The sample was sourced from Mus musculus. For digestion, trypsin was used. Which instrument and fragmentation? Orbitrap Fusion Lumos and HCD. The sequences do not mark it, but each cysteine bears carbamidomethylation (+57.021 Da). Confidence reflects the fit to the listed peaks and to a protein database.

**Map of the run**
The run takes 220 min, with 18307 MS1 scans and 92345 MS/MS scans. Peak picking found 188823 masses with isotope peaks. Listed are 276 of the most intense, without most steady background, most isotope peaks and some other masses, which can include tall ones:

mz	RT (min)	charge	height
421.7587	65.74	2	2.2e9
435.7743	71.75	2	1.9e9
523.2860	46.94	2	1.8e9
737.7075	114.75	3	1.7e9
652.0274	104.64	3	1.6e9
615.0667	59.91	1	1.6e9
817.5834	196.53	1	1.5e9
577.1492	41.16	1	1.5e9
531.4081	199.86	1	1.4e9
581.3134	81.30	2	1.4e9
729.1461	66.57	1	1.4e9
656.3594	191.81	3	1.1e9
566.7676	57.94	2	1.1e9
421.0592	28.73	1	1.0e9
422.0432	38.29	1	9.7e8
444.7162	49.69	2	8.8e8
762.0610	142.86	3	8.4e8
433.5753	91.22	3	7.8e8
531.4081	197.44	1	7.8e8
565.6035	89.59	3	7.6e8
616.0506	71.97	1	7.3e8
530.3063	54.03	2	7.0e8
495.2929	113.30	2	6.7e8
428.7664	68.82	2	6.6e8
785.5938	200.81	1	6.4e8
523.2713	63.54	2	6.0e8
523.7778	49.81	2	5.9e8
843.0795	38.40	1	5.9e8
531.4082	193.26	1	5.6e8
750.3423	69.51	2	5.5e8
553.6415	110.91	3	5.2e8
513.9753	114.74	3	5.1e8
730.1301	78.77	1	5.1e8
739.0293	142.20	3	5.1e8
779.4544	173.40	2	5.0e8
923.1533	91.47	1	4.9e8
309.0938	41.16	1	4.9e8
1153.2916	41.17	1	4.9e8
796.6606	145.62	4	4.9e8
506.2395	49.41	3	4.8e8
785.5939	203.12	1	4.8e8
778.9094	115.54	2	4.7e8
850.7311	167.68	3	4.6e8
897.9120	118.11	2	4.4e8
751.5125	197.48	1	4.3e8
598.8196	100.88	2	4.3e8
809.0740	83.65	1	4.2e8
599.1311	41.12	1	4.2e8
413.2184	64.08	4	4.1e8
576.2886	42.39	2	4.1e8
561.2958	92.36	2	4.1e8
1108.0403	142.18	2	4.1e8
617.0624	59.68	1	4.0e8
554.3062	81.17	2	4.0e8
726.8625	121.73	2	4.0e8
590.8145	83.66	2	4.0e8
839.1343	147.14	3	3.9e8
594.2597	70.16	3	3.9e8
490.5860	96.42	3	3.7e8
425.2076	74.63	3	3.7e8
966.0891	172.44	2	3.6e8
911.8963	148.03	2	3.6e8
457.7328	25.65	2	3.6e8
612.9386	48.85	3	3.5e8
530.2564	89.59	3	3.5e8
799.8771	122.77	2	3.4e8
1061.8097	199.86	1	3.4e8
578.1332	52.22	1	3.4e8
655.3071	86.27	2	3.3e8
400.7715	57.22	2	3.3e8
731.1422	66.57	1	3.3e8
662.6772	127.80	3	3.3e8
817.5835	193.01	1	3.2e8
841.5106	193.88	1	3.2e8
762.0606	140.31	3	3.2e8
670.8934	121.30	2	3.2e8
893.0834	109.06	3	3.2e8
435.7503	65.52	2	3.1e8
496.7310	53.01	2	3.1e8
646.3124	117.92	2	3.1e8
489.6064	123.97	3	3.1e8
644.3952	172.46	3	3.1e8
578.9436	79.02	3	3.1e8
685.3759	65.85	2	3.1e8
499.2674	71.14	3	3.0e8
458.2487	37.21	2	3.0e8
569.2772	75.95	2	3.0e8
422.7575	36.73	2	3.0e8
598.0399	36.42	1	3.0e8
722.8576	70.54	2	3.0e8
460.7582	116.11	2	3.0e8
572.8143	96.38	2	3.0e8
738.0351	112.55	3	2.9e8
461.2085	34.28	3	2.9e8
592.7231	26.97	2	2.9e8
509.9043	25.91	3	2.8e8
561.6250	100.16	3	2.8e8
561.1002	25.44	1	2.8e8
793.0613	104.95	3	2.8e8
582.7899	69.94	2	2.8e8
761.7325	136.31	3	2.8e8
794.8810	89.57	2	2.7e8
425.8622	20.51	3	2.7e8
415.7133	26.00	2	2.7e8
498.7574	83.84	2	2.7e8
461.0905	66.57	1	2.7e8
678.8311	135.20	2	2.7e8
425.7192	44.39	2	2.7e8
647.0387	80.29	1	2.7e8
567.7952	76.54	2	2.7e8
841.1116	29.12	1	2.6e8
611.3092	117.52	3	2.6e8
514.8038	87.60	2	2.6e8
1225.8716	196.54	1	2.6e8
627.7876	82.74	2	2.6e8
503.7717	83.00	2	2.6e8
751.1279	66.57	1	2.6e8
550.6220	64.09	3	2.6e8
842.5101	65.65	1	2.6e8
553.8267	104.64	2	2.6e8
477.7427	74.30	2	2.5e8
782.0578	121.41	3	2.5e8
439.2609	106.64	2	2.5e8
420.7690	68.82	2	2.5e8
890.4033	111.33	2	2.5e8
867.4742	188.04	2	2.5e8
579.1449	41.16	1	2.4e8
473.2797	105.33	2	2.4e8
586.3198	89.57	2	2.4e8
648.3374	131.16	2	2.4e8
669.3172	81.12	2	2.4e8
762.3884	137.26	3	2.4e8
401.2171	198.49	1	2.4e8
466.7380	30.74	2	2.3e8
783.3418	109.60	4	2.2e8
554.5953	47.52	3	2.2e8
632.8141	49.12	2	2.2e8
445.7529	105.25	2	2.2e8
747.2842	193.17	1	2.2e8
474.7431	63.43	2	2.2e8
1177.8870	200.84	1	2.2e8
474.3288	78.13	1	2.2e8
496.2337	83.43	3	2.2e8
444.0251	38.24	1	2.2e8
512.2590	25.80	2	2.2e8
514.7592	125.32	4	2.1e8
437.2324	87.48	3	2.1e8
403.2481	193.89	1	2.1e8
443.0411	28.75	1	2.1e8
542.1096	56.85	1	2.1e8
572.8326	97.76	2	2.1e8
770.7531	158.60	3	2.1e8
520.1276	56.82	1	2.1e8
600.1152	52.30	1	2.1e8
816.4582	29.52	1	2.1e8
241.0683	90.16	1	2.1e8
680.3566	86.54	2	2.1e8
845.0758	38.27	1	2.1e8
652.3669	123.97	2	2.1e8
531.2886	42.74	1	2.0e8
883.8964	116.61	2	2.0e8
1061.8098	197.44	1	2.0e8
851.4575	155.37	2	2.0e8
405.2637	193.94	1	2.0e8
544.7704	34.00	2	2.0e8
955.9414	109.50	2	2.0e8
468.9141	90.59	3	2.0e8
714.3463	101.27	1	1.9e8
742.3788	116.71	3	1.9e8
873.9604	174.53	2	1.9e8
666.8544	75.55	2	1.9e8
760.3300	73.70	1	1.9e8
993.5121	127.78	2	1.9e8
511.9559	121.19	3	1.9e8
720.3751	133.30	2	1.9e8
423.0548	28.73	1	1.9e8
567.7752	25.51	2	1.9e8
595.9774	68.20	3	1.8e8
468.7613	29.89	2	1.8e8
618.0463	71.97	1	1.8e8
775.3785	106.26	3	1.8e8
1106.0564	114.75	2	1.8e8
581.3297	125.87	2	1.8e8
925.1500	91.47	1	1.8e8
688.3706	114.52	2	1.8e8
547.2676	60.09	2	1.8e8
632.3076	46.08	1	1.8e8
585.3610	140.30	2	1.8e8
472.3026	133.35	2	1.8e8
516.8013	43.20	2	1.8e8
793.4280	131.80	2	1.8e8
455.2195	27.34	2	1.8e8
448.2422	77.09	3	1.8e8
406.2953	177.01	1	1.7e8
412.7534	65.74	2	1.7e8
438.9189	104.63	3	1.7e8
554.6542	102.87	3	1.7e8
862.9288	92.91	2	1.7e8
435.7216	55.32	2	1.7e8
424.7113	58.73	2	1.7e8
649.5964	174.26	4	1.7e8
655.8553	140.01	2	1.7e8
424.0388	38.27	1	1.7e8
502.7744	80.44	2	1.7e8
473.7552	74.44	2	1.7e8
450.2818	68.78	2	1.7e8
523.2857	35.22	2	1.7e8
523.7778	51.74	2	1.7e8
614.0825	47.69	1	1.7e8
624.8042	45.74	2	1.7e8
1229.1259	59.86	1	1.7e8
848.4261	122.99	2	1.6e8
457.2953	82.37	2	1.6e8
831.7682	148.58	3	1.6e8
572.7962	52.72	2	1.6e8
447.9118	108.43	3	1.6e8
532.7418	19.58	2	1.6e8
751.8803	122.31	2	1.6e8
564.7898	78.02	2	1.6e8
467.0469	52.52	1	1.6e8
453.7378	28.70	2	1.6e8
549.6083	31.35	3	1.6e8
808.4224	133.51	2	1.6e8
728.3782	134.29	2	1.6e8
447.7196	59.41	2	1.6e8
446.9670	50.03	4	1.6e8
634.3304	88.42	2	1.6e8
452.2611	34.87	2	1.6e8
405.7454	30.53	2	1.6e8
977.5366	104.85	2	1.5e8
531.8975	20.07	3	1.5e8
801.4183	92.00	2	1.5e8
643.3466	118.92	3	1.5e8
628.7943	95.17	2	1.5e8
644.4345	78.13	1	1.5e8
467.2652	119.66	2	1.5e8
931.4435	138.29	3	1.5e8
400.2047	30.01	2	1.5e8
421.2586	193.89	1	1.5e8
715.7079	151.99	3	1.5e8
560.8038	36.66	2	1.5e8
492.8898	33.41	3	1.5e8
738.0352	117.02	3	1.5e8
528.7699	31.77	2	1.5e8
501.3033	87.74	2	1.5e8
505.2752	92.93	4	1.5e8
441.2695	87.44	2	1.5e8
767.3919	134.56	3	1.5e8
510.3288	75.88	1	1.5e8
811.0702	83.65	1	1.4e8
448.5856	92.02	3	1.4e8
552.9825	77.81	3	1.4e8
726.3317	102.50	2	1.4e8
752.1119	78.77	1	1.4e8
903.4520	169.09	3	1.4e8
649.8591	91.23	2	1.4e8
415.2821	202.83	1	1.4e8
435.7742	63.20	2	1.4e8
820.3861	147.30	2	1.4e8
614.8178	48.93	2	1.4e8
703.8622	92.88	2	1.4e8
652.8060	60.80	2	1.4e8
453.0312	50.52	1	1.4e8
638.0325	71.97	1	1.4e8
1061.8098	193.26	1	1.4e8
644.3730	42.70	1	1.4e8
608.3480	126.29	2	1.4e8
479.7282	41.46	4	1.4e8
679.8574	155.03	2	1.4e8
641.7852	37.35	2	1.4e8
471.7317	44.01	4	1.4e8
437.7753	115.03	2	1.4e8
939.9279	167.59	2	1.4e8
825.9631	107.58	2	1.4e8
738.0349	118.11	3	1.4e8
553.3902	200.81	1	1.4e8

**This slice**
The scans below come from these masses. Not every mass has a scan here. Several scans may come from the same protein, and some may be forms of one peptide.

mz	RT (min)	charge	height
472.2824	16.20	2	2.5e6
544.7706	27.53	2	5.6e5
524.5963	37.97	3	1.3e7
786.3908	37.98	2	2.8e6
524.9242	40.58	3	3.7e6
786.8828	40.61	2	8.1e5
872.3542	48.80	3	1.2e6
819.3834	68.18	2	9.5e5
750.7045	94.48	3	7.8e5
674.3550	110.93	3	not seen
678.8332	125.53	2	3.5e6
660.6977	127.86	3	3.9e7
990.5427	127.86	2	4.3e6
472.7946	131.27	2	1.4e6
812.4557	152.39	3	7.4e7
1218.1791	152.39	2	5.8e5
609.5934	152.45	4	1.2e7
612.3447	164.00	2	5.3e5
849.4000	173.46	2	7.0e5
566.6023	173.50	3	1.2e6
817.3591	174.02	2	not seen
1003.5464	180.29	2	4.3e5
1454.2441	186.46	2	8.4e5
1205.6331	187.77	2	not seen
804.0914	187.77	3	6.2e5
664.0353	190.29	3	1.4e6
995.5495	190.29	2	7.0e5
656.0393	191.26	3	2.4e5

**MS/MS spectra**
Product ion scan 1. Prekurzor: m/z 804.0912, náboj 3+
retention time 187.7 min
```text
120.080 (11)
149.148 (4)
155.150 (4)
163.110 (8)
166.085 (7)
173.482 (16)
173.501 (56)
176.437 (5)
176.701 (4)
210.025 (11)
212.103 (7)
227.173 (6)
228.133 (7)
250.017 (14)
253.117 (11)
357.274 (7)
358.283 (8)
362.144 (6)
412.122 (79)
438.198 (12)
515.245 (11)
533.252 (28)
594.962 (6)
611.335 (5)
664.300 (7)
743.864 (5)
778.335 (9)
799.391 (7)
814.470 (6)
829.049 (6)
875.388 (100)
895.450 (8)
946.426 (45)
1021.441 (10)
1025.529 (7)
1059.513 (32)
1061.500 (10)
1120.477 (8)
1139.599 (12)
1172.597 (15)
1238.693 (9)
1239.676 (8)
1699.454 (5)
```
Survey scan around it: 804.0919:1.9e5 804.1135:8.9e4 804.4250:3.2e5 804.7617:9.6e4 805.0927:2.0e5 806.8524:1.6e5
Proposed peptide: ADTNLGNILLNVLIAPNMPCTR (strong, 90%)
Source protein: Nuclear pore complex protein Nup50 (Nup50, Q9JIH2)
Assignments:
m/z 875.388: y7
m/z 946.426: y8
m/z 1059.513: y9
m/z 533.252: y4
m/z 1172.597: y10
m/z 1139.599: b11
m/z 438.198: y7++
m/z 515.245: b5
m/z 778.335: y6
m/z 1238.693: b12
m/z 895.450: b9-NH3
m/z 799.391: b8
m/z 212.103: int. PN
m/z 228.133: int. NL
m/z 664.300: y5

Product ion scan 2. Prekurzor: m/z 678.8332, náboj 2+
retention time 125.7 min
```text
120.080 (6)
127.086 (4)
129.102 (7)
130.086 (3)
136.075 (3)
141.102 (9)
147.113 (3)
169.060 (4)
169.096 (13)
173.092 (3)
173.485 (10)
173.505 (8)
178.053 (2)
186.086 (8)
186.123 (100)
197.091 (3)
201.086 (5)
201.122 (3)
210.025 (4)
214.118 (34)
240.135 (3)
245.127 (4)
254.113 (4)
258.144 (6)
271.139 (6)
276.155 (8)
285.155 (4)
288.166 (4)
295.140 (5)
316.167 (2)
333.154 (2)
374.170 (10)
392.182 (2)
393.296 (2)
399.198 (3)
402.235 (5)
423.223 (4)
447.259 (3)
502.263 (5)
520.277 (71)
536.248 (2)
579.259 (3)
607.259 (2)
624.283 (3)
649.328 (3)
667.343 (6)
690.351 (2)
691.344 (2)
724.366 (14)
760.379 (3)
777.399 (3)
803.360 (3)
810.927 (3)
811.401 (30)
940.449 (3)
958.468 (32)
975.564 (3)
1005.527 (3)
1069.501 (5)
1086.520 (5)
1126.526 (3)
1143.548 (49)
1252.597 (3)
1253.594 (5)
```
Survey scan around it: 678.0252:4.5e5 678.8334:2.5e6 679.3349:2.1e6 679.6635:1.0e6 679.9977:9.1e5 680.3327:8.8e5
Proposed peptide: NVGQFSGFPFEK (very strong, 99%)
Source protein: Protein DEK (Dek, Q7TNV0)
Assignments:
m/z 186.123: a2
m/z 520.277: y4
m/z 1143.548: y10
m/z 214.118: b2
m/z 958.468: y8
m/z 811.401: y7
m/z 724.366: y6
m/z 374.170: int. PFE
m/z 186.086: int. GQ
m/z 276.155: y2
m/z 129.102: y1-H2O
m/z 258.144: y2-H2O
m/z 120.080: imm F
m/z 667.343: y5
m/z 271.139: b3
m/z 1086.520: y9
m/z 1069.501: y9-NH3
m/z 502.263: y4-H2O
m/z 245.127: int. FP
m/z 423.223: y3
m/z 254.113: b3-NH3
m/z 285.155: int. VGQ
m/z 147.113: y1
m/z 399.198: b4
m/z 197.091: b2-NH3
m/z 1126.526: y10-NH3
m/z 649.328: y5-H2O
m/z 130.086: y1-NH3
m/z 940.449: y8-H2O
m/z 333.154: int. GQF

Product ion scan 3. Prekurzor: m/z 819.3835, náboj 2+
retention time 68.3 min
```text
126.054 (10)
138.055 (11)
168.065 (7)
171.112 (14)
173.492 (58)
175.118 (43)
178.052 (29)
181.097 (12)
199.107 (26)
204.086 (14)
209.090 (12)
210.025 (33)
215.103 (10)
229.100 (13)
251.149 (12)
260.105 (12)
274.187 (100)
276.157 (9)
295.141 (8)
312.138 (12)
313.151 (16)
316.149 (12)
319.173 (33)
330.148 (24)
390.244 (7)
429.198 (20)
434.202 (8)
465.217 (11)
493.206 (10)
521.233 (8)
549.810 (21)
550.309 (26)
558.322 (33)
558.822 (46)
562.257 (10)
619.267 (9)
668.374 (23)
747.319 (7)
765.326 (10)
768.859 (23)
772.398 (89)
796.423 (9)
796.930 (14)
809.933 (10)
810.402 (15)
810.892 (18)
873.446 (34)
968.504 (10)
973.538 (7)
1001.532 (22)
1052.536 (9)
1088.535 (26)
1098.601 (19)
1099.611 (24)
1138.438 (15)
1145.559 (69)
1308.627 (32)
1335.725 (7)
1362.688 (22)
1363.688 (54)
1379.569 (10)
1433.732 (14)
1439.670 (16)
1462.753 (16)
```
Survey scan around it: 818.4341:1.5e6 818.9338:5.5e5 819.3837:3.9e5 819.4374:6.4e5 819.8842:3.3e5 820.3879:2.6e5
Proposed peptide: TPMYGSQTPLQDGSR (very strong, 99%)
Source protein: Transcription elongation factor SPT5 (Supt5h, O55201)
Assignments:
m/z 772.398: y7
m/z 1145.559: y11
m/z 175.118: y1
m/z 873.446: y8
m/z 319.173: y3
m/z 1308.627: y12
m/z 199.107: b2
m/z 1088.535: y10
m/z 330.148: b3
m/z 768.859: y14++
m/z 1439.670: y13
m/z 171.112: a2
m/z 181.097: b2-H2O
m/z 312.138: b3-H2O
m/z 465.217: a4
m/z 765.326: b7
m/z 562.257: y5
m/z 493.206: b4
m/z 434.202: y4
m/z 747.319: b7-H2O

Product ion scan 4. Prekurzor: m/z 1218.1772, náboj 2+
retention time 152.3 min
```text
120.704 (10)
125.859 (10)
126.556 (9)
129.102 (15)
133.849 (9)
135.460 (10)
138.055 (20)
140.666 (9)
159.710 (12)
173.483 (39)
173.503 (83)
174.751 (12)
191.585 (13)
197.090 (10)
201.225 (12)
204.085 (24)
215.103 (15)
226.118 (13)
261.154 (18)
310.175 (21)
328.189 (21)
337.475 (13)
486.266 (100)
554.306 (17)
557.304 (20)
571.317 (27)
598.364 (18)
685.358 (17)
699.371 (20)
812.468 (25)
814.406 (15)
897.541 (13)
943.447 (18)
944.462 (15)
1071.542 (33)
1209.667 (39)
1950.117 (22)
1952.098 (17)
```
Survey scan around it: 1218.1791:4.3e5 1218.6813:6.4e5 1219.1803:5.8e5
Proposed peptide: [+42.0106]-ATLKDQLIVNLLKEEQAPQNK (very strong, 99%)
Source protein: L-lactate dehydrogenase A chain (Ldha, P06151)
Assignments:
m/z 486.266: y4
m/z 1209.667: precursor-NH3++
m/z 1071.542: y9
m/z 571.317: b5
m/z 812.468: y14++
m/z 1950.117: b17
m/z 310.175: b3-H2O
m/z 328.189: b3
m/z 557.304: y5
m/z 699.371: b6
m/z 261.154: y2
m/z 943.447: y8
m/z 685.358: y6
m/z 129.102: y1-H2O
m/z 814.406: y7
m/z 215.103: b2
m/z 226.118: int. PQ
m/z 197.090: b2-H2O

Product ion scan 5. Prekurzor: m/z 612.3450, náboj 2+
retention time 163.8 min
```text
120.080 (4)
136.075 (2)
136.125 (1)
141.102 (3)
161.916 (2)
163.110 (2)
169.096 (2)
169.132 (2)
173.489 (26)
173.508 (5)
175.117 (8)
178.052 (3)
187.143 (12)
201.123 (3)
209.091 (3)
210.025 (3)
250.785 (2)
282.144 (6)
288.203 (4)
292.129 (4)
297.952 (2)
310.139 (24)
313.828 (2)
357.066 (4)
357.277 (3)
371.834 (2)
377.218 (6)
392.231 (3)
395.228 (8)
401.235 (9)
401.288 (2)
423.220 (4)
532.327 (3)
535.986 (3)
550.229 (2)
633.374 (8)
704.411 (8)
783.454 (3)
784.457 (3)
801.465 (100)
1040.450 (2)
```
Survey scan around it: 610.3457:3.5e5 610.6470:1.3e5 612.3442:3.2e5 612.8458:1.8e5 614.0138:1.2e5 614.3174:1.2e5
Proposed peptide: [-17.0265]-QPTLPATMLIR (very strong, 99%)
Source protein: Nuclear pore complex protein Nup50 (Nup50, Q9JIH2)
Assignments:
m/z 801.465: y7
m/z 310.139: b3
m/z 401.235: y7++
m/z 633.374: y5
m/z 395.228: a4
m/z 704.411: y6
m/z 175.117: y1
m/z 282.144: a3
m/z 292.129: b3-H2O
m/z 423.220: b4
m/z 288.203: y2
m/z 392.231: y7-H2O++
m/z 783.454: y7-H2O
m/z 209.091: b2
m/z 532.327: y4
m/z 141.102: int. PA-CO
m/z 169.096: int. PA
m/z 401.288: y3

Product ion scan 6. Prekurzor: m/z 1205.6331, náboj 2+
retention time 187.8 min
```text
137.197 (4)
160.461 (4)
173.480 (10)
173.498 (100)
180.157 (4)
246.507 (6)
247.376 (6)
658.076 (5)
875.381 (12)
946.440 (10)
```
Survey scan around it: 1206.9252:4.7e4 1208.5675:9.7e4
Proposed peptide: ADTNLGNILLNVLIAPNMPCTR (weak, 60%)
Source protein: Nuclear pore complex protein Nup50 (Nup50, Q9JIH2), if the peptide is right
Assignments:
m/z 875.381: y7
m/z 946.440: y8

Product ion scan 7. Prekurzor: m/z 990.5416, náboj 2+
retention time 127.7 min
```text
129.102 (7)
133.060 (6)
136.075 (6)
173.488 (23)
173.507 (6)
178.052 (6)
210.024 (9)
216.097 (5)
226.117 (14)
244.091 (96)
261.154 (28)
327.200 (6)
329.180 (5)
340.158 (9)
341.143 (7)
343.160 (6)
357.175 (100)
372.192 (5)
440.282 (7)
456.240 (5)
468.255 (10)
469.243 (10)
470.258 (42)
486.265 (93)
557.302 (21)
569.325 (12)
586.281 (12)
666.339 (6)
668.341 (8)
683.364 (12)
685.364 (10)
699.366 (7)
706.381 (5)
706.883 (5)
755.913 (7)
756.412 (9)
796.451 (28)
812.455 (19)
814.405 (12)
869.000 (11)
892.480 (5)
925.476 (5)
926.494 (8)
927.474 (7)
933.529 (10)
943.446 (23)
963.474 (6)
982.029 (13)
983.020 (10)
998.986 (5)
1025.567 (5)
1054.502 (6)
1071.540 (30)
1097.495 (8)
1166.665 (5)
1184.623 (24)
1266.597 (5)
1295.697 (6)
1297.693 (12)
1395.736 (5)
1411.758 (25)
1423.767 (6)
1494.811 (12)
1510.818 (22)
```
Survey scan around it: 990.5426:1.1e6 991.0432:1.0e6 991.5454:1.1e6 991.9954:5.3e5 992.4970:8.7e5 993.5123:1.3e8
Relative to scan 4, the neutral mass is about 455.27 Da lighter. The peaks in common include that scan's y2, y4, y5, y6, y7, y8, y9 and y14++.
Proposed peptide: DQLIVNLLKEEQAPQNK (very strong, 99%)
Source protein: L-lactate dehydrogenase A chain (Ldha, P06151)
Assignments:
m/z 357.175: b3
m/z 244.091: b2
m/z 486.265: y4
m/z 470.258: b4
m/z 1071.540: y9
m/z 796.451: b7
m/z 261.154: y2
m/z 1411.758: y12
m/z 1184.623: y10
m/z 943.446: y8
m/z 1510.818: y13
m/z 557.302: y5
m/z 812.455: y14++
m/z 226.117: int. PQ
m/z 982.029: precursor-NH3++
m/z 1494.811: b13
m/z 814.405: y7
m/z 1297.693: y11
m/z 569.325: b5
m/z 683.364: b6
m/z 869.000: y15++
m/z 468.255: y4-H2O
m/z 469.243: y4-NH3
m/z 685.364: y6
m/z 756.412: y13++ 13C
m/z 340.158: int. PQN
m/z 668.341: y6-NH3
m/z 755.913: y13++
m/z 129.102: y1-H2O
m/z 440.282: int. LIVN
m/z 666.339: b6-NH3
m/z 1423.767: b12
m/z 1054.502: y9-NH3
m/z 327.200: int. IVN
m/z 216.097: a2
m/z 329.180: a3
m/z 706.883: y12++ 13C
m/z 706.381: y12++
m/z 1166.665: b10
m/z 372.192: y3-NH3

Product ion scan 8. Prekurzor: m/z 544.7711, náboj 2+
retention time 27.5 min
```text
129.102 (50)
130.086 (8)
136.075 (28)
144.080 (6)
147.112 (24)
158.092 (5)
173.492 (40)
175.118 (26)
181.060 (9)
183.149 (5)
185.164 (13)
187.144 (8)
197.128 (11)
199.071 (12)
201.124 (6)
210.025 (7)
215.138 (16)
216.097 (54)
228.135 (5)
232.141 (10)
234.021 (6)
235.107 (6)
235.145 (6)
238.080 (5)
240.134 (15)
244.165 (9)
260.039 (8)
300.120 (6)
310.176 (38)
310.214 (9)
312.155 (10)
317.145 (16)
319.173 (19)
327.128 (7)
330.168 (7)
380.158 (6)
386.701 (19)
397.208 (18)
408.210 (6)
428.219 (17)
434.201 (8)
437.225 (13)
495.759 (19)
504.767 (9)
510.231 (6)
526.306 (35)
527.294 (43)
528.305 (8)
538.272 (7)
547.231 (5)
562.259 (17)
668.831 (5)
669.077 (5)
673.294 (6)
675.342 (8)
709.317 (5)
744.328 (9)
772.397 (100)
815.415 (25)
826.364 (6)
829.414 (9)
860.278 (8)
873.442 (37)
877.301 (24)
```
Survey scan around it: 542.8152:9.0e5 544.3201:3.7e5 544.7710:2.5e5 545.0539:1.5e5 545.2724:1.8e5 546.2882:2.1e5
Relative to scan 3, the neutral mass is about 549.22 Da lighter. Recurring here: scan 3's y1, y3, y4, y5, y7 and y8. Shifted by that mass: scan 3's b7 to 216.097 (b2 here).
Proposed peptide: SQTPLQDGSR (very strong, 99%)
Source protein: Transcription elongation factor SPT5 (Supt5h, O55201)
Assignments:
m/z 772.397: y7
m/z 216.097: b2
m/z 873.442: y8
m/z 175.118: y1
m/z 319.173: y3
m/z 386.701: y7++
m/z 562.259: y5
m/z 428.219: y8-H2O++
m/z 317.145: b3
m/z 437.225: y8++
m/z 199.071: b2-NH3
m/z 675.342: y6
m/z 434.201: y4
m/z 300.120: b3-NH3
m/z 158.092: y1-NH3

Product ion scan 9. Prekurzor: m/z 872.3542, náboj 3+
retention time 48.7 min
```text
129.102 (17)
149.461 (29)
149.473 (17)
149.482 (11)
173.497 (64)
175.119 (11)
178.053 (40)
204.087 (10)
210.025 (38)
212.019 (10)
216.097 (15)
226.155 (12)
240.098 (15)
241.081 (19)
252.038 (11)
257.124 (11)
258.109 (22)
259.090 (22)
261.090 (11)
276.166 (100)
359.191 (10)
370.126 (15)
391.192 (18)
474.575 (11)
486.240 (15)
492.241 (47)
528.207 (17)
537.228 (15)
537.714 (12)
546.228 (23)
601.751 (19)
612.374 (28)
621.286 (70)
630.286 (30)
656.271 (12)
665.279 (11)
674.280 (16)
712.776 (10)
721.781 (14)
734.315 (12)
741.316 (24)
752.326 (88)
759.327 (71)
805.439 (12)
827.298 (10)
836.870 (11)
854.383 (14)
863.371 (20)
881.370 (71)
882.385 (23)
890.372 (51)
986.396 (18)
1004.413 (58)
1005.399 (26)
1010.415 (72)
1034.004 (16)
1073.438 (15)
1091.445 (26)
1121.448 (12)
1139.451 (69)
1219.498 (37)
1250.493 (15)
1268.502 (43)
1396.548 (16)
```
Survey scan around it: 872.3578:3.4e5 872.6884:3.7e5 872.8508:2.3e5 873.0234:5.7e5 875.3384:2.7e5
Proposed peptide: ESRQEEMNSQQEEEEMETDTR (very strong, 99%)
Source protein: Splicing factor 3B subunit 2 (Sf3b2, Q3UJB0)
Assignments:
m/z 276.166: y2
m/z 752.326: y6
m/z 1010.415: y8
m/z 759.327: b6
m/z 881.370: y7
m/z 621.286: y5
m/z 1139.451: y9
m/z 1004.413: b8
m/z 890.372: b7
m/z 492.241: y4
m/z 1268.502: y10
m/z 1219.498: b10
m/z 630.286: b5
m/z 1091.445: b9
m/z 741.316: b6-H2O
m/z 546.228: b9++
m/z 258.109: int. QE
m/z 863.371: y7-H2O
m/z 601.751: b10-NH3++
m/z 391.192: y3
m/z 986.396: b8-H2O
m/z 1396.548: y11
m/z 674.280: b11++
m/z 216.097: int. SQ
m/z 1250.493: y10-H2O
m/z 1073.438: b9-H2O
m/z 240.098: int. QE-H2O
m/z 537.228: b9-H2O++
m/z 1121.448: y9-H2O
m/z 734.315: y6-H2O
m/z 537.714: b9-NH3++
m/z 257.124: int. QQ
m/z 175.119: y1
m/z 261.090: int. EM
m/z 665.279: b11-H2O++

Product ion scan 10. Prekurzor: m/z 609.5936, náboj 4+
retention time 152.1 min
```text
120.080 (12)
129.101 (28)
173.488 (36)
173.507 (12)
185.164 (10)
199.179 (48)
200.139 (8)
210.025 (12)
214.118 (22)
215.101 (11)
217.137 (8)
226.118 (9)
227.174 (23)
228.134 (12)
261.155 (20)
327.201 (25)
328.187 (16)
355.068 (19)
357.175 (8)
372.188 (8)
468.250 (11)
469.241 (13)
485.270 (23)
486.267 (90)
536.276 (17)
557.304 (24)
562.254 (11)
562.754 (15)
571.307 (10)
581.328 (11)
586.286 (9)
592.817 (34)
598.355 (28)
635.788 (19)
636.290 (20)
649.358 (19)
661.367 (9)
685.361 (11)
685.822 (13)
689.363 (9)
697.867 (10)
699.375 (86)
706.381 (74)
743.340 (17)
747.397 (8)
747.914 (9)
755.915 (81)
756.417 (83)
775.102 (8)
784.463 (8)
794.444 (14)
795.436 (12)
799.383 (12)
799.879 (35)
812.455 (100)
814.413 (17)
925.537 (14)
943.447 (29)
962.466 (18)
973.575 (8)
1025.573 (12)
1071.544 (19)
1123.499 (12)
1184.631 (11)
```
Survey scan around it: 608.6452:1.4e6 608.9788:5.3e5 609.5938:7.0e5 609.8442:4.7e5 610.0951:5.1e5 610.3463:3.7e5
Same neutral mass as scan 4, at another charge and at about the same time. Recurring here: that scan's b6, y2, y4, y5, y6, y7, y8 and y9.
Proposed peptide: [+42.0106]-ATLKDQLIVNLLKEEQAPQNK (very strong, 99%)
Source protein: L-lactate dehydrogenase A chain (Ldha, P06151)
Assignments:
m/z 812.455: b7
m/z 486.267: y4
m/z 699.375: b6
m/z 756.417: y13++ 13C
m/z 755.915: y13++
m/z 706.381: y12++
m/z 199.179: int. LI-CO
m/z 592.817: y10++
m/z 943.447: y8
m/z 129.101: y1-H2O
m/z 327.201: int. IVN
m/z 557.304: y5
m/z 227.174: int. LI
m/z 485.270: int. LKDQ
m/z 214.118: int. VN
m/z 261.155: y2
m/z 1071.544: y9
m/z 649.358: y11++
m/z 814.413: y7
m/z 536.276: y9++
m/z 328.187: b3
m/z 794.444: b7-H2O
m/z 925.537: b8
m/z 469.241: y4-NH3
m/z 228.134: int. NL
m/z 581.328: y20++++
m/z 1184.631: y10
m/z 215.101: b2
m/z 685.361: y6
m/z 697.867: y12-NH3++
m/z 571.307: b5
m/z 226.118: int. PQ
m/z 200.139: int. NL-CO
m/z 357.175: int. DQL
m/z 372.188: y3-NH3
m/z 747.397: y13-NH3++

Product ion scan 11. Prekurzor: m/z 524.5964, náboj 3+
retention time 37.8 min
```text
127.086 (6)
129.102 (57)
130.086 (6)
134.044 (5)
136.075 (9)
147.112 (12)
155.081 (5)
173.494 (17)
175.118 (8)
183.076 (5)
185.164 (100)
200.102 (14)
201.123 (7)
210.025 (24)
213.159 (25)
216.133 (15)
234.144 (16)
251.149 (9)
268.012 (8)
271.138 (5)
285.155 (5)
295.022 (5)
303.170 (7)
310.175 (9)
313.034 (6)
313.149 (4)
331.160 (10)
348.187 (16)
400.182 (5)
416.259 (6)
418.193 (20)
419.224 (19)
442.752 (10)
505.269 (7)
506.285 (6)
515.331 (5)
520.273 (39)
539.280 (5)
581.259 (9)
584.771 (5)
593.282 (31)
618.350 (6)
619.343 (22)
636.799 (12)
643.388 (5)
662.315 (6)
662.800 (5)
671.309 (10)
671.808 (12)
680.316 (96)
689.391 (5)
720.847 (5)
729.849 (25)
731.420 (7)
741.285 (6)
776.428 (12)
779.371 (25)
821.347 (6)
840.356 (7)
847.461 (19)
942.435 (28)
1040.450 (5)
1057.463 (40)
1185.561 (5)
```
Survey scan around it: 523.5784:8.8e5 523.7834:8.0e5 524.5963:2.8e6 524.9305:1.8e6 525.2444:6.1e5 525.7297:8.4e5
Proposed peptide: IVSSKDYCVTANSK (very strong, 99%)
Source protein: L-lactate dehydrogenase A chain (Ldha, P06151)
Assignments:
m/z 185.164: a2
m/z 680.316: y12++
m/z 129.102: y1-H2O
m/z 1057.463: y9
m/z 520.273: y5
m/z 593.282: y10++
m/z 942.435: y8
m/z 729.849: y13++
m/z 213.159: b2
m/z 779.371: y7
m/z 619.343: y6
m/z 418.193: int. SSKD
m/z 419.224: y4
m/z 234.144: y2
m/z 348.187: y3
m/z 216.133: y2-H2O
m/z 671.808: y12-NH3++
m/z 636.799: y11++
m/z 147.112: y1
m/z 331.160: y3-NH3
m/z 671.309: y12-H2O++
m/z 136.075: imm Y
m/z 310.175: y6++
m/z 201.123: int. VT
m/z 130.086: y1-NH3
m/z 584.771: y10-NH3++
m/z 720.847: y13-H2O++
m/z 1185.561: y10

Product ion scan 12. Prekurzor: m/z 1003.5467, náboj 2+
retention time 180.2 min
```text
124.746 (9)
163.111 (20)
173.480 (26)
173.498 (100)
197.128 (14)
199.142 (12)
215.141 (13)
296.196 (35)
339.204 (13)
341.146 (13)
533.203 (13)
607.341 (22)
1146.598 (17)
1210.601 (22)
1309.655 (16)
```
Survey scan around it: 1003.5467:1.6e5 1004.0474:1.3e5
Proposed peptide: ITVVGVGAVGMACAISILM[+15.9949]K (weak, 50%); alternatively ITVVGVGAVGM[+15.9949]ACAISILMK (very weak, 5%)
Localization is not certain.
Source protein: L-lactate dehydrogenase A chain (Ldha, P06151), if the peptide is right
Assignments (best match):
m/z 296.196: b3-H2O
m/z 1210.601: y11
m/z 607.341: y5
m/z 1146.598: y11-CH4SO
m/z 1309.655: y12
m/z 197.128: b2-H2O
m/z 215.141: b2

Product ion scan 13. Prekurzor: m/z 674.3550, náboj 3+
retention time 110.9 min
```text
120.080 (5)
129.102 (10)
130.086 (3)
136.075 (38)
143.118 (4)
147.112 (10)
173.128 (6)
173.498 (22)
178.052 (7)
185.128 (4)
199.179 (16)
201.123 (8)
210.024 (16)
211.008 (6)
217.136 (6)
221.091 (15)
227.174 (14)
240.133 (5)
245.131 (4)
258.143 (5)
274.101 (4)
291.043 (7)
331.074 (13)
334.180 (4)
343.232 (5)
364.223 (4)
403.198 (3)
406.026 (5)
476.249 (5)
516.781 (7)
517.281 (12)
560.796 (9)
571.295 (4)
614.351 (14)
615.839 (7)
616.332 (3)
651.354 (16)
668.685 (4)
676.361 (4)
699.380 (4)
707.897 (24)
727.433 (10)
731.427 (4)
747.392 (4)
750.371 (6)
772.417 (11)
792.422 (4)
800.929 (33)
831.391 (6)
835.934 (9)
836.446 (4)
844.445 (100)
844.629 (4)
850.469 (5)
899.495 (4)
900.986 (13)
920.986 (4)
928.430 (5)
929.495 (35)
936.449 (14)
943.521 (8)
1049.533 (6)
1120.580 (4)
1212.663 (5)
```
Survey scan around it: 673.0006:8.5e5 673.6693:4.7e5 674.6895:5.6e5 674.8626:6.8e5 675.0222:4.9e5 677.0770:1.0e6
Proposed peptide: YGISGELAMRPVASLSGGQK (very strong, 99%)
Source protein: ATP-binding cassette sub-family F member 3 (Abcf3, Q8K268)
Assignments:
m/z 844.445: y17++
m/z 136.075: imm Y
m/z 929.495: y19++
m/z 800.929: y16++
m/z 707.897: y14++
m/z 651.354: y13++
m/z 221.091: b2
m/z 900.986: y18++
m/z 772.417: y15++
m/z 129.102: y1-H2O
m/z 147.112: y1
m/z 835.934: y17-NH3++
m/z 201.123: int. IS
m/z 943.521: y10
m/z 615.839: y12++
m/z 173.128: int. IS-CO
m/z 1212.663: y12-H2O
m/z 476.249: y5
m/z 258.143: y2-NH3
m/z 747.392: y8
m/z 792.422: y16-NH3++
m/z 676.361: y7
m/z 920.986: y19-NH3++
m/z 185.128: int. LA
m/z 334.180: b3
m/z 274.101: int. SGE
m/z 699.380: y14-NH3++
m/z 668.685: precursor-NH3+++
m/z 403.198: b4-H2O
m/z 130.086: y1-NH3

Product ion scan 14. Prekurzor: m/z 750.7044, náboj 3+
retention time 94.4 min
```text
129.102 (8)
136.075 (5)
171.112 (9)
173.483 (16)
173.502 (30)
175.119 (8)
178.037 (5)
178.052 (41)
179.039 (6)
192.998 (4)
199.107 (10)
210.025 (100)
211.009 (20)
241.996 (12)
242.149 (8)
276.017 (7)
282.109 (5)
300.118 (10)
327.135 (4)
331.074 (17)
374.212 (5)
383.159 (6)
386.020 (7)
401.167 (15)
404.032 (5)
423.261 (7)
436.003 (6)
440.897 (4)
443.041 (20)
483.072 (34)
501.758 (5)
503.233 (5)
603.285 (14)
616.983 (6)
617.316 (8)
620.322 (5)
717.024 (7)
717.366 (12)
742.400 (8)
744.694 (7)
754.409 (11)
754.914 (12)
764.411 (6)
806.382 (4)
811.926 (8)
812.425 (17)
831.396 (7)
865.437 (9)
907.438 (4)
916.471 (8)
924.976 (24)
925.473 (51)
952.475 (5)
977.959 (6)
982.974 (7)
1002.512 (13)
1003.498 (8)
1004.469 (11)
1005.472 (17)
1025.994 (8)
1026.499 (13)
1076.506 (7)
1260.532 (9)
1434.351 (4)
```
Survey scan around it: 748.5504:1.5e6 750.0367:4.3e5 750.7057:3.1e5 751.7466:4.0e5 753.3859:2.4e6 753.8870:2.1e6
Proposed peptide: TPSDPENGLVHVHTGIEFGSR isolated at M+1 (strong, 85%); alternatively TPSDPEN[+0.9840]GLVHVHTGIEFGSR (very weak, 5%)
Deamidation and a 13C precursor both add about 1 Da.
Source protein: Complement component receptor 1-like protein (Cr1l, Q64735) (or a close relative)
Assignments (best match):
m/z 925.473: y17++ 13C
m/z 924.976: y17++
m/z 812.425: y15++ 13C
m/z 401.167: b4
m/z 1026.499: y19++ 13C
m/z 754.914: y14++
m/z 199.107: b2
m/z 171.112: a2
m/z 811.926: y15++
m/z 916.471: y17-NH3++
m/z 1025.994: y19++
m/z 1003.498: y9
m/z 175.119: y1
m/z 744.694: precursor-NH3+++
m/z 383.159: b4-H2O
m/z 620.322: y11++

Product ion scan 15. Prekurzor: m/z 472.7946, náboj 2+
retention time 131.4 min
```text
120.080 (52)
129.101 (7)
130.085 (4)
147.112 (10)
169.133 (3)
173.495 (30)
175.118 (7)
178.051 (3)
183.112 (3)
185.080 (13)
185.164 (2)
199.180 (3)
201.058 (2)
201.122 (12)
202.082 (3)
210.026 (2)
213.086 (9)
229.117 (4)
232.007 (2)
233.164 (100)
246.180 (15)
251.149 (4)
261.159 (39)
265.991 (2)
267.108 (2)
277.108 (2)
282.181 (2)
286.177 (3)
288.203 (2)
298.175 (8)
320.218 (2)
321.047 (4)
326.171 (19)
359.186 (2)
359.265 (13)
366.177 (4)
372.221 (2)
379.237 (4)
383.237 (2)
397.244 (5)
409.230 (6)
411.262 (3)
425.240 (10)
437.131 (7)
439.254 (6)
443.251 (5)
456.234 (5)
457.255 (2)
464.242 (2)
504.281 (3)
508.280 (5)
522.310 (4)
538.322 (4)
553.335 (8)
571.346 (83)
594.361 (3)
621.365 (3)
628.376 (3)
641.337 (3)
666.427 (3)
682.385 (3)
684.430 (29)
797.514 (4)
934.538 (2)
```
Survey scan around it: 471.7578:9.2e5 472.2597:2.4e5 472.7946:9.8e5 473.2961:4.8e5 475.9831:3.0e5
Proposed peptide: FIIPDIVK (very strong, 99%)
Source protein: L-lactate dehydrogenase A chain (Ldha, P06151) (or a close relative)
Assignments:
m/z 233.164: a2
m/z 571.346: y5
m/z 120.080: imm F
m/z 261.159: b2
m/z 684.430: y6
m/z 326.171: int. IPD
m/z 246.180: y2
m/z 359.265: y3
m/z 201.122: int. DI-CO
m/z 425.240: int. PDIV
m/z 147.112: y1
m/z 213.086: int. PD
m/z 553.335: y5-H2O
m/z 129.101: y1-H2O
m/z 439.254: int. IIPD
m/z 130.085: y1-NH3
m/z 797.514: y7
m/z 229.117: int. DI
m/z 286.177: y5++
m/z 666.427: y6-H2O

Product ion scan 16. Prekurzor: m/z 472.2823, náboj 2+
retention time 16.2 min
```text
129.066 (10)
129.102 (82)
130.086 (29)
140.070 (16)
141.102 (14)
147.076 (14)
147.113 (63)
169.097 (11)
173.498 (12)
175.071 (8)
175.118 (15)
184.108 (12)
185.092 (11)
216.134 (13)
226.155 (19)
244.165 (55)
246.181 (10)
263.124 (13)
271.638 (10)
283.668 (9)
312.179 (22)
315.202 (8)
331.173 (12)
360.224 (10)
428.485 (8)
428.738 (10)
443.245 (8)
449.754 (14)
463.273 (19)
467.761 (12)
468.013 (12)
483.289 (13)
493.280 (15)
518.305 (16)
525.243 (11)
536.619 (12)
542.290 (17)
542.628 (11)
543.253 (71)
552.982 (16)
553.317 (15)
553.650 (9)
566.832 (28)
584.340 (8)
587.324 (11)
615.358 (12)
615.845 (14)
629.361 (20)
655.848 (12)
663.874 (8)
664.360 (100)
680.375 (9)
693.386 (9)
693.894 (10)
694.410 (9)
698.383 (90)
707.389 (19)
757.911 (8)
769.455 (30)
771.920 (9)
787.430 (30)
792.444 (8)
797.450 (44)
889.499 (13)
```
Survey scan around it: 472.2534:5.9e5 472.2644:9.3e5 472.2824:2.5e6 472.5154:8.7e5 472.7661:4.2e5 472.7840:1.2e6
Proposed peptide: unknown

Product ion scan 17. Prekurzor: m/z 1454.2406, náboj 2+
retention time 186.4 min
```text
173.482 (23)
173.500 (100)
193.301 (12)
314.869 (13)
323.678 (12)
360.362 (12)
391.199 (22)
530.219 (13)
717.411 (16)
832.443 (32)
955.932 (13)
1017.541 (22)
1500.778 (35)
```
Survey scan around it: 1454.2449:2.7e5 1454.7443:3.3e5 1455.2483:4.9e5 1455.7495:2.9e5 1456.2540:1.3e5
Proposed peptide: GLYGINEDVFLSVPCILGQN[+0.9840]GISDVVK (weak, 60%)
Source protein: L-lactate dehydrogenase A chain (Ldha, P06151), if the peptide is right
Assignments:
m/z 1500.778: y14
m/z 832.443: y8
m/z 391.199: b4
m/z 717.411: y7

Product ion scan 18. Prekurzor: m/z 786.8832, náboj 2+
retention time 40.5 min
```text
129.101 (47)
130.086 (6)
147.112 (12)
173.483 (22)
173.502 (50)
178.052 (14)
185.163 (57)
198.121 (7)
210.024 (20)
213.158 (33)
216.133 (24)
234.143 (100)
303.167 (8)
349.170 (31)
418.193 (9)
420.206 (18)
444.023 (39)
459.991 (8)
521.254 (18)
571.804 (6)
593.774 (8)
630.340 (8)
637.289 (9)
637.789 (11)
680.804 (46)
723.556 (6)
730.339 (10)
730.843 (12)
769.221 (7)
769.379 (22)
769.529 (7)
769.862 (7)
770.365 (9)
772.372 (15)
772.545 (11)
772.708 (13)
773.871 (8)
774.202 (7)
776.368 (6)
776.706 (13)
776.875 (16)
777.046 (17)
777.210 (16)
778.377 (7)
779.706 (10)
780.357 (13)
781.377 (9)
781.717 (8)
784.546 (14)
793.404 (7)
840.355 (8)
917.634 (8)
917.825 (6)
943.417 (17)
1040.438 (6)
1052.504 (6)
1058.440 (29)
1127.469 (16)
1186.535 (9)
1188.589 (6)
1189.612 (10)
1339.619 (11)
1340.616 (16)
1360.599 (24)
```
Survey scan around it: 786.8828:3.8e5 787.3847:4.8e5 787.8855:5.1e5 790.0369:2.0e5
Relative to scan 11, this peptide measures about 0.98 Da heavier. Shared peaks include scan 11's b2, y1 and y2. Moved by the same mass: scan 11's y3 to 349.170, y4 to 420.206, y5 to 521.254, y7 to 780.357, y8 to 943.417.
Proposed peptide: IVSSKDYCVTAN[+0.9840]SK (very strong, 99%)
Source protein: L-lactate dehydrogenase A chain (Ldha, P06151)
Assignments:
m/z 234.143: y2
m/z 185.163: a2
m/z 129.101: y1-H2O
m/z 680.804: y12++
m/z 213.158: b2
m/z 349.170: y3
m/z 1058.440: y9
m/z 1360.599: y12
m/z 216.133: y2-H2O
m/z 420.206: y4
m/z 521.254: y5
m/z 943.417: y8
m/z 1340.616: b12 13C
m/z 780.357: y7
m/z 147.112: y1
m/z 730.843: y13++ 13C
m/z 1339.619: b12
m/z 637.789: y11++ 13C
m/z 730.339: y13++
m/z 418.193: int. SSKD
m/z 1186.535: y10
m/z 637.289: y11++
m/z 303.167: int. SSK
m/z 593.774: y10++
m/z 630.340: b6
m/z 793.404: b7
m/z 1040.438: y9-H2O
m/z 130.086: y1-NH3
m/z 1052.504: b9

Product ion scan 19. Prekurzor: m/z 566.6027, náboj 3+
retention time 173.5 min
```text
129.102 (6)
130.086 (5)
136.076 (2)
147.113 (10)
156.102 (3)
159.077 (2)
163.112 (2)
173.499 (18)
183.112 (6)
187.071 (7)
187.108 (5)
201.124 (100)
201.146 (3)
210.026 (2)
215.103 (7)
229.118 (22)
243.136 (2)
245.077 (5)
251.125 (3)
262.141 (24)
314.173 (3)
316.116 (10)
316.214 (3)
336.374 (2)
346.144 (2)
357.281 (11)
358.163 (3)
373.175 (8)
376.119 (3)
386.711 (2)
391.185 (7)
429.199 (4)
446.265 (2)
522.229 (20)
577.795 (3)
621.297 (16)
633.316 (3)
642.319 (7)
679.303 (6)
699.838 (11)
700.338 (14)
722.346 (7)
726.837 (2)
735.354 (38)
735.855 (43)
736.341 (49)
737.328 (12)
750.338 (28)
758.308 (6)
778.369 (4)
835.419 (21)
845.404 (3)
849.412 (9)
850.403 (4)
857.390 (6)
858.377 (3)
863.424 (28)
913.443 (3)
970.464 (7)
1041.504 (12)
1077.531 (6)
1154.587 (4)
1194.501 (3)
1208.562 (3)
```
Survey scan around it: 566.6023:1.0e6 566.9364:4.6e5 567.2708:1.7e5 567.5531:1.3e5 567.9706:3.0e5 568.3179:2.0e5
Proposed peptide: DLADELALVDVMEDK plus a sodium ion in place of a proton (+21.982 Da), site not determined (strong, 90%)
Source protein: L-lactate dehydrogenase A chain (Ldha, P06151)
Assignments:
m/z 201.124: a2
m/z 735.855: y13++ 13C
m/z 735.354: y13++
m/z 262.141: y2
m/z 229.118: b2
m/z 522.229: y4
m/z 621.297: y5
m/z 700.338: y12++ 13C
m/z 1041.504: y9
m/z 699.838: y12++
m/z 316.116: int. ADE
m/z 147.113: y1
m/z 849.412: precursor++
m/z 373.175: y3-H2O
m/z 970.464: y8
m/z 642.319: y11++
m/z 187.071: int. AD
m/z 391.185: y3
m/z 129.102: y1-H2O
m/z 1077.531: b10
m/z 758.308: y6
m/z 857.390: y7
m/z 245.077: int. DE
m/z 130.086: y1-NH3
m/z 429.199: y7++
m/z 1154.587: y10
m/z 633.316: y11-H2O++
m/z 376.119: int. MED
m/z 358.163: int. DEL
m/z 577.795: y10++
m/z 314.173: int. ELA
m/z 726.837: y13-NH3++
m/z 243.136: int. EL
m/z 159.077: int. AD-CO

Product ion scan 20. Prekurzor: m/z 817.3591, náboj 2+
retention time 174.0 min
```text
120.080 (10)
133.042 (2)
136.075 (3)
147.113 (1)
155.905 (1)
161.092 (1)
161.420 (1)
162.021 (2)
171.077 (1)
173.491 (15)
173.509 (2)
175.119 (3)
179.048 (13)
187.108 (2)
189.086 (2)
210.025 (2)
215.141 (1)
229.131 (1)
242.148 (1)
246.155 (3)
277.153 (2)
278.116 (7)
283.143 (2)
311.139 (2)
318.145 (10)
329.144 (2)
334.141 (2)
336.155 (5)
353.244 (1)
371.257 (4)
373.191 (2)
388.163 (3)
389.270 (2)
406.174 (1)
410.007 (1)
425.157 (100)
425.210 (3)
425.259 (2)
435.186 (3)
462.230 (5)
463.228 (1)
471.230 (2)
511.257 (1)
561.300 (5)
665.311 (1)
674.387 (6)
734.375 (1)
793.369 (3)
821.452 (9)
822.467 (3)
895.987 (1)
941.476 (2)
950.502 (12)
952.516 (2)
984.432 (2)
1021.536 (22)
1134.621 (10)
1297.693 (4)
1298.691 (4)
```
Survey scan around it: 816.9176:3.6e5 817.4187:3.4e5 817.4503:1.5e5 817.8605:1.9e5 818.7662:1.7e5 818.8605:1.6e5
Proposed peptide: AFDTMVTSMMIQVC (strong, 90%)
Source protein: Trafficking protein particle complex subunit 2-like protein (Trappc2l, Q9JME7)
Assignments:
m/z 179.048: y1
m/z 120.080: imm F
m/z 278.116: y2
m/z 388.163: y3-H2O
m/z 435.186: b4
m/z 334.141: b3
m/z 133.042: imm C(cam)
m/z 406.174: y3
Probably mixed in: TSFYLAEFLVSEAR, charge 2, m/z 816.92; its peaks: y1 175.119, b2 189.086, y2 246.155, b3 336.155, y4 462.230, y5 561.300, y7 821.452

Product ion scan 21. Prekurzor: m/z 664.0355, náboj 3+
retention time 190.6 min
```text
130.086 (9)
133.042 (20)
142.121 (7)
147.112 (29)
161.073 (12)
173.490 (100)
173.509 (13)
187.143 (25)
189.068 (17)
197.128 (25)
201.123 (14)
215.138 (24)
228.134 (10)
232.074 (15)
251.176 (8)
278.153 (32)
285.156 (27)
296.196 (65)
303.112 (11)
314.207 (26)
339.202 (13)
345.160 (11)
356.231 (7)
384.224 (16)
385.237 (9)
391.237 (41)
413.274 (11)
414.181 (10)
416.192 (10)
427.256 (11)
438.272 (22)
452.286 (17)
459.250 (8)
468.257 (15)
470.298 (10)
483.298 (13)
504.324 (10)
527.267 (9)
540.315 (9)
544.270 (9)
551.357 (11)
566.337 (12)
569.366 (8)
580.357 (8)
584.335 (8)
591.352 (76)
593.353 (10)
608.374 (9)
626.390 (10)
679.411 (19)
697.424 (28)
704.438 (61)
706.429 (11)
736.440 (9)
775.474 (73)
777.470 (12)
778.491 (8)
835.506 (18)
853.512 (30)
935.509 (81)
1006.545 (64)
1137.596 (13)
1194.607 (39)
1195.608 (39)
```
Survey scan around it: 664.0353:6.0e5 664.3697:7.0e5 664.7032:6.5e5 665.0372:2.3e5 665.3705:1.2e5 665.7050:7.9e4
Proposed peptide: ITVVGVGAVGMACAISILMK (very strong, 99%)
Source protein: L-lactate dehydrogenase A chain (Ldha, P06151)
Assignments:
m/z 935.509: y8
m/z 591.352: y5
m/z 775.474: y7
m/z 296.196: b3-H2O
m/z 1006.545: y9
m/z 704.438: y6
m/z 391.237: y3
m/z 1195.608: y11 13C
m/z 1194.607: y11
m/z 278.153: y2
m/z 853.512: b10
m/z 147.112: y1
m/z 697.424: b8
m/z 285.156: int. GVGA
m/z 314.207: b3
m/z 197.128: b2-H2O
m/z 187.143: a2
m/z 215.138: b2
m/z 133.042: imm C(cam)
m/z 679.411: b8-H2O
m/z 835.506: b10-H2O
m/z 452.286: b5-H2O
m/z 189.068: int. GM
m/z 232.074: int. AC
m/z 468.257: y8++
m/z 201.123: int. TV
m/z 1137.596: y10
m/z 161.073: int. GM-CO
m/z 345.160: int. CAI
m/z 551.357: b6-H2O
m/z 413.274: b4
m/z 303.112: int. ACA
m/z 626.390: b7
m/z 504.324: y4
m/z 470.298: b5
m/z 228.134: int. VGA
m/z 130.086: y1-NH3
m/z 608.374: b7-H2O
m/z 459.250: y8-H2O++
m/z 778.491: b9-H2O
m/z 569.366: b6

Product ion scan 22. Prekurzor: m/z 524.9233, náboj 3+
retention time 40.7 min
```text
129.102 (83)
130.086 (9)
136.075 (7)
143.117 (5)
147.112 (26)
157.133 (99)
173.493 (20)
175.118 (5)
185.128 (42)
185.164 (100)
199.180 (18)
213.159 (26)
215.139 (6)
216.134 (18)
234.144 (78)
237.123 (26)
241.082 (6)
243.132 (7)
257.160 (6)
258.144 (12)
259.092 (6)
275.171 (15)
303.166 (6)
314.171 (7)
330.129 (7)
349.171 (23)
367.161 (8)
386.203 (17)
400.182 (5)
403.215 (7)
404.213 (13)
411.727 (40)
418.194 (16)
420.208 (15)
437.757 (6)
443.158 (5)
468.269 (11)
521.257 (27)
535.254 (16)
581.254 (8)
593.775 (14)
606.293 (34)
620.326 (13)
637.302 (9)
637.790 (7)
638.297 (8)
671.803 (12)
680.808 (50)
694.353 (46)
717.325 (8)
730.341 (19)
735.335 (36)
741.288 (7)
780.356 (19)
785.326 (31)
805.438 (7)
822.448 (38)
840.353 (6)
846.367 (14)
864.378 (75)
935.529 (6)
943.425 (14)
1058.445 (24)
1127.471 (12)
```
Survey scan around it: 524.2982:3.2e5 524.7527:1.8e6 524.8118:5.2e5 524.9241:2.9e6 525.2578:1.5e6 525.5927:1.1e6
Same neutral mass as scan 18, in a different charge state and at about the same time. Shared peaks include that scan's y4, y5, y7, y8, y9, y10++, y12++ and y13++.
Proposed peptide: IVSSKDYCVTAN[+0.9840]SK (very strong, 99%)
Source protein: L-lactate dehydrogenase A chain (Ldha, P06151)
Assignments:
m/z 185.164: a2
m/z 129.102: y1-H2O
m/z 234.144: y2
m/z 680.808: y12++
m/z 521.257: y5
m/z 213.159: b2
m/z 147.112: y1
m/z 1058.445: y9
m/z 349.171: y3
m/z 730.341: y13++
m/z 780.356: y7
m/z 216.134: y2-H2O
m/z 418.194: int. SSKD
m/z 420.208: y4
m/z 943.425: y8
m/z 593.775: y10++
m/z 620.326: y6
m/z 671.803: y12-H2O++
m/z 130.086: y1-NH3
m/z 136.075: imm Y
m/z 303.166: int. SSK

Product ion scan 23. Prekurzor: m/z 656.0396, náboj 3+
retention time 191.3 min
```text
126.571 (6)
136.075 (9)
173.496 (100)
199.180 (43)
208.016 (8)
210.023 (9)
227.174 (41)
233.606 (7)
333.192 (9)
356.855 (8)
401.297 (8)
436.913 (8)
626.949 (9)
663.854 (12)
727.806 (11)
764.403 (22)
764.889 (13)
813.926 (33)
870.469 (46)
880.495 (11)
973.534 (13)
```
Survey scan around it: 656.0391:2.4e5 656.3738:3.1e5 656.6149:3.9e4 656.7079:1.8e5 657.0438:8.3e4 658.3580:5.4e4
Proposed peptide: LLIVSNPVDILTYVAWK with a sodium ion in place of a proton (+21.982 Da); the site is not settled (weak, 40%)
Source protein: L-lactate dehydrogenase A chain (Ldha, P06151), if the peptide is right
Assignments:
m/z 870.469: y15++
m/z 199.180: a2
m/z 227.174: b2
m/z 813.926: y14++
m/z 764.403: y13++
m/z 973.534: b9
m/z 663.854: y11++
m/z 880.495: y7
m/z 136.075: imm Y
m/z 333.192: y2

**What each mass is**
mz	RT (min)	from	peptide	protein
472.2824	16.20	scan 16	unknown	-
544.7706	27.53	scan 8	SQTPLQDGSR	Supt5h
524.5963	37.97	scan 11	IVSSKDYCVTANSK	Ldha
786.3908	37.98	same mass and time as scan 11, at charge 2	IVSSKDYCVTANSK	Ldha
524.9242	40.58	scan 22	IVSSKDYCVTAN[+0.9840]SK	Ldha
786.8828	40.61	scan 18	IVSSKDYCVTAN[+0.9840]SK	Ldha
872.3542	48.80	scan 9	ESRQEEMNSQQEEEEMETDTR	Sf3b2
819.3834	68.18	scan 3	TPMYGSQTPLQDGSR	Supt5h
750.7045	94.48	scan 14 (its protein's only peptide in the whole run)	TPSDPENGLVHVHTGIEFGSR isolated at M+1	Cr1l (or a close relative) (rests on one peptide)
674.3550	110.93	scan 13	YGISGELAMRPVASLSGGQK	Abcf3
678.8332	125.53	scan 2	NVGQFSGFPFEK	Dek
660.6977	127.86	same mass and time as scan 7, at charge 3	DQLIVNLLKEEQAPQNK	Ldha
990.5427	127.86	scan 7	DQLIVNLLKEEQAPQNK	Ldha
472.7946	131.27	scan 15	FIIPDIVK	Ldha (or a close relative)
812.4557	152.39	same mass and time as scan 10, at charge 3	[+42.0106]-ATLKDQLIVNLLKEEQAPQNK	Ldha
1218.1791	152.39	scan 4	[+42.0106]-ATLKDQLIVNLLKEEQAPQNK	Ldha
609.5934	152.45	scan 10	[+42.0106]-ATLKDQLIVNLLKEEQAPQNK	Ldha
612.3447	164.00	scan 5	[-17.0265]-QPTLPATMLIR	Nup50
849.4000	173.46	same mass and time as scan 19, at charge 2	DLADELALVDVMEDK with a sodium ion in place of a proton (+21.982 Da) (unlocalised)	Ldha
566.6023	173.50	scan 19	DLADELALVDVMEDK + a sodium ion in place of a proton (+21.982 Da) (site open)	Ldha
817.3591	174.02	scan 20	AFDTMVTSMMIQVC	Trappc2l
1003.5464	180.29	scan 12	ITVVGVGAVGMACAISILM[+15.9949]K (uncertain)	Ldha, if the peptide is right
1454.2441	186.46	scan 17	GLYGINEDVFLSVPCILGQN[+0.9840]GISDVVK (uncertain)	Ldha, if the peptide is right
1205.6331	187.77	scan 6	ADTNLGNILLNVLIAPNMPCTR (uncertain)	Nup50, if the peptide is right
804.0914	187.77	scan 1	ADTNLGNILLNVLIAPNMPCTR	Nup50
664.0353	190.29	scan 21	ITVVGVGAVGMACAISILMK	Ldha
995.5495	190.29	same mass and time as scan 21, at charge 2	ITVVGVGAVGMACAISILMK	Ldha
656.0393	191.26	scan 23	LLIVSNPVDILTYVAWK + a sodium ion in place of a proton (+21.982 Da) (site open) (only a guess)	Ldha, if the peptide is right

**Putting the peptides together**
- Scans 1 and 5: 2 peptides of Nuclear pore complex protein Nup50 (Nup50, Q9JIH2). These scans cover residues 395-416 and 436-446 of its 466 residues. Scan 6 may belong here too.
- Scans 3 and 8: 2 peptides of Transcription elongation factor SPT5 (Supt5h, O55201). These scans cover residues 778-792 of its 1082 residues.
- Scans 4, 7, 10, 11, 15, 18, 19, 21 and 22: 6 peptides of L-lactate dehydrogenase A chain (Ldha, P06151). These scans cover residues 2-57, 77-90 and 119-126 of its 332 residues. 1 of the peptides could also come from a close relative. Scans 12, 17 and 23 may belong here too.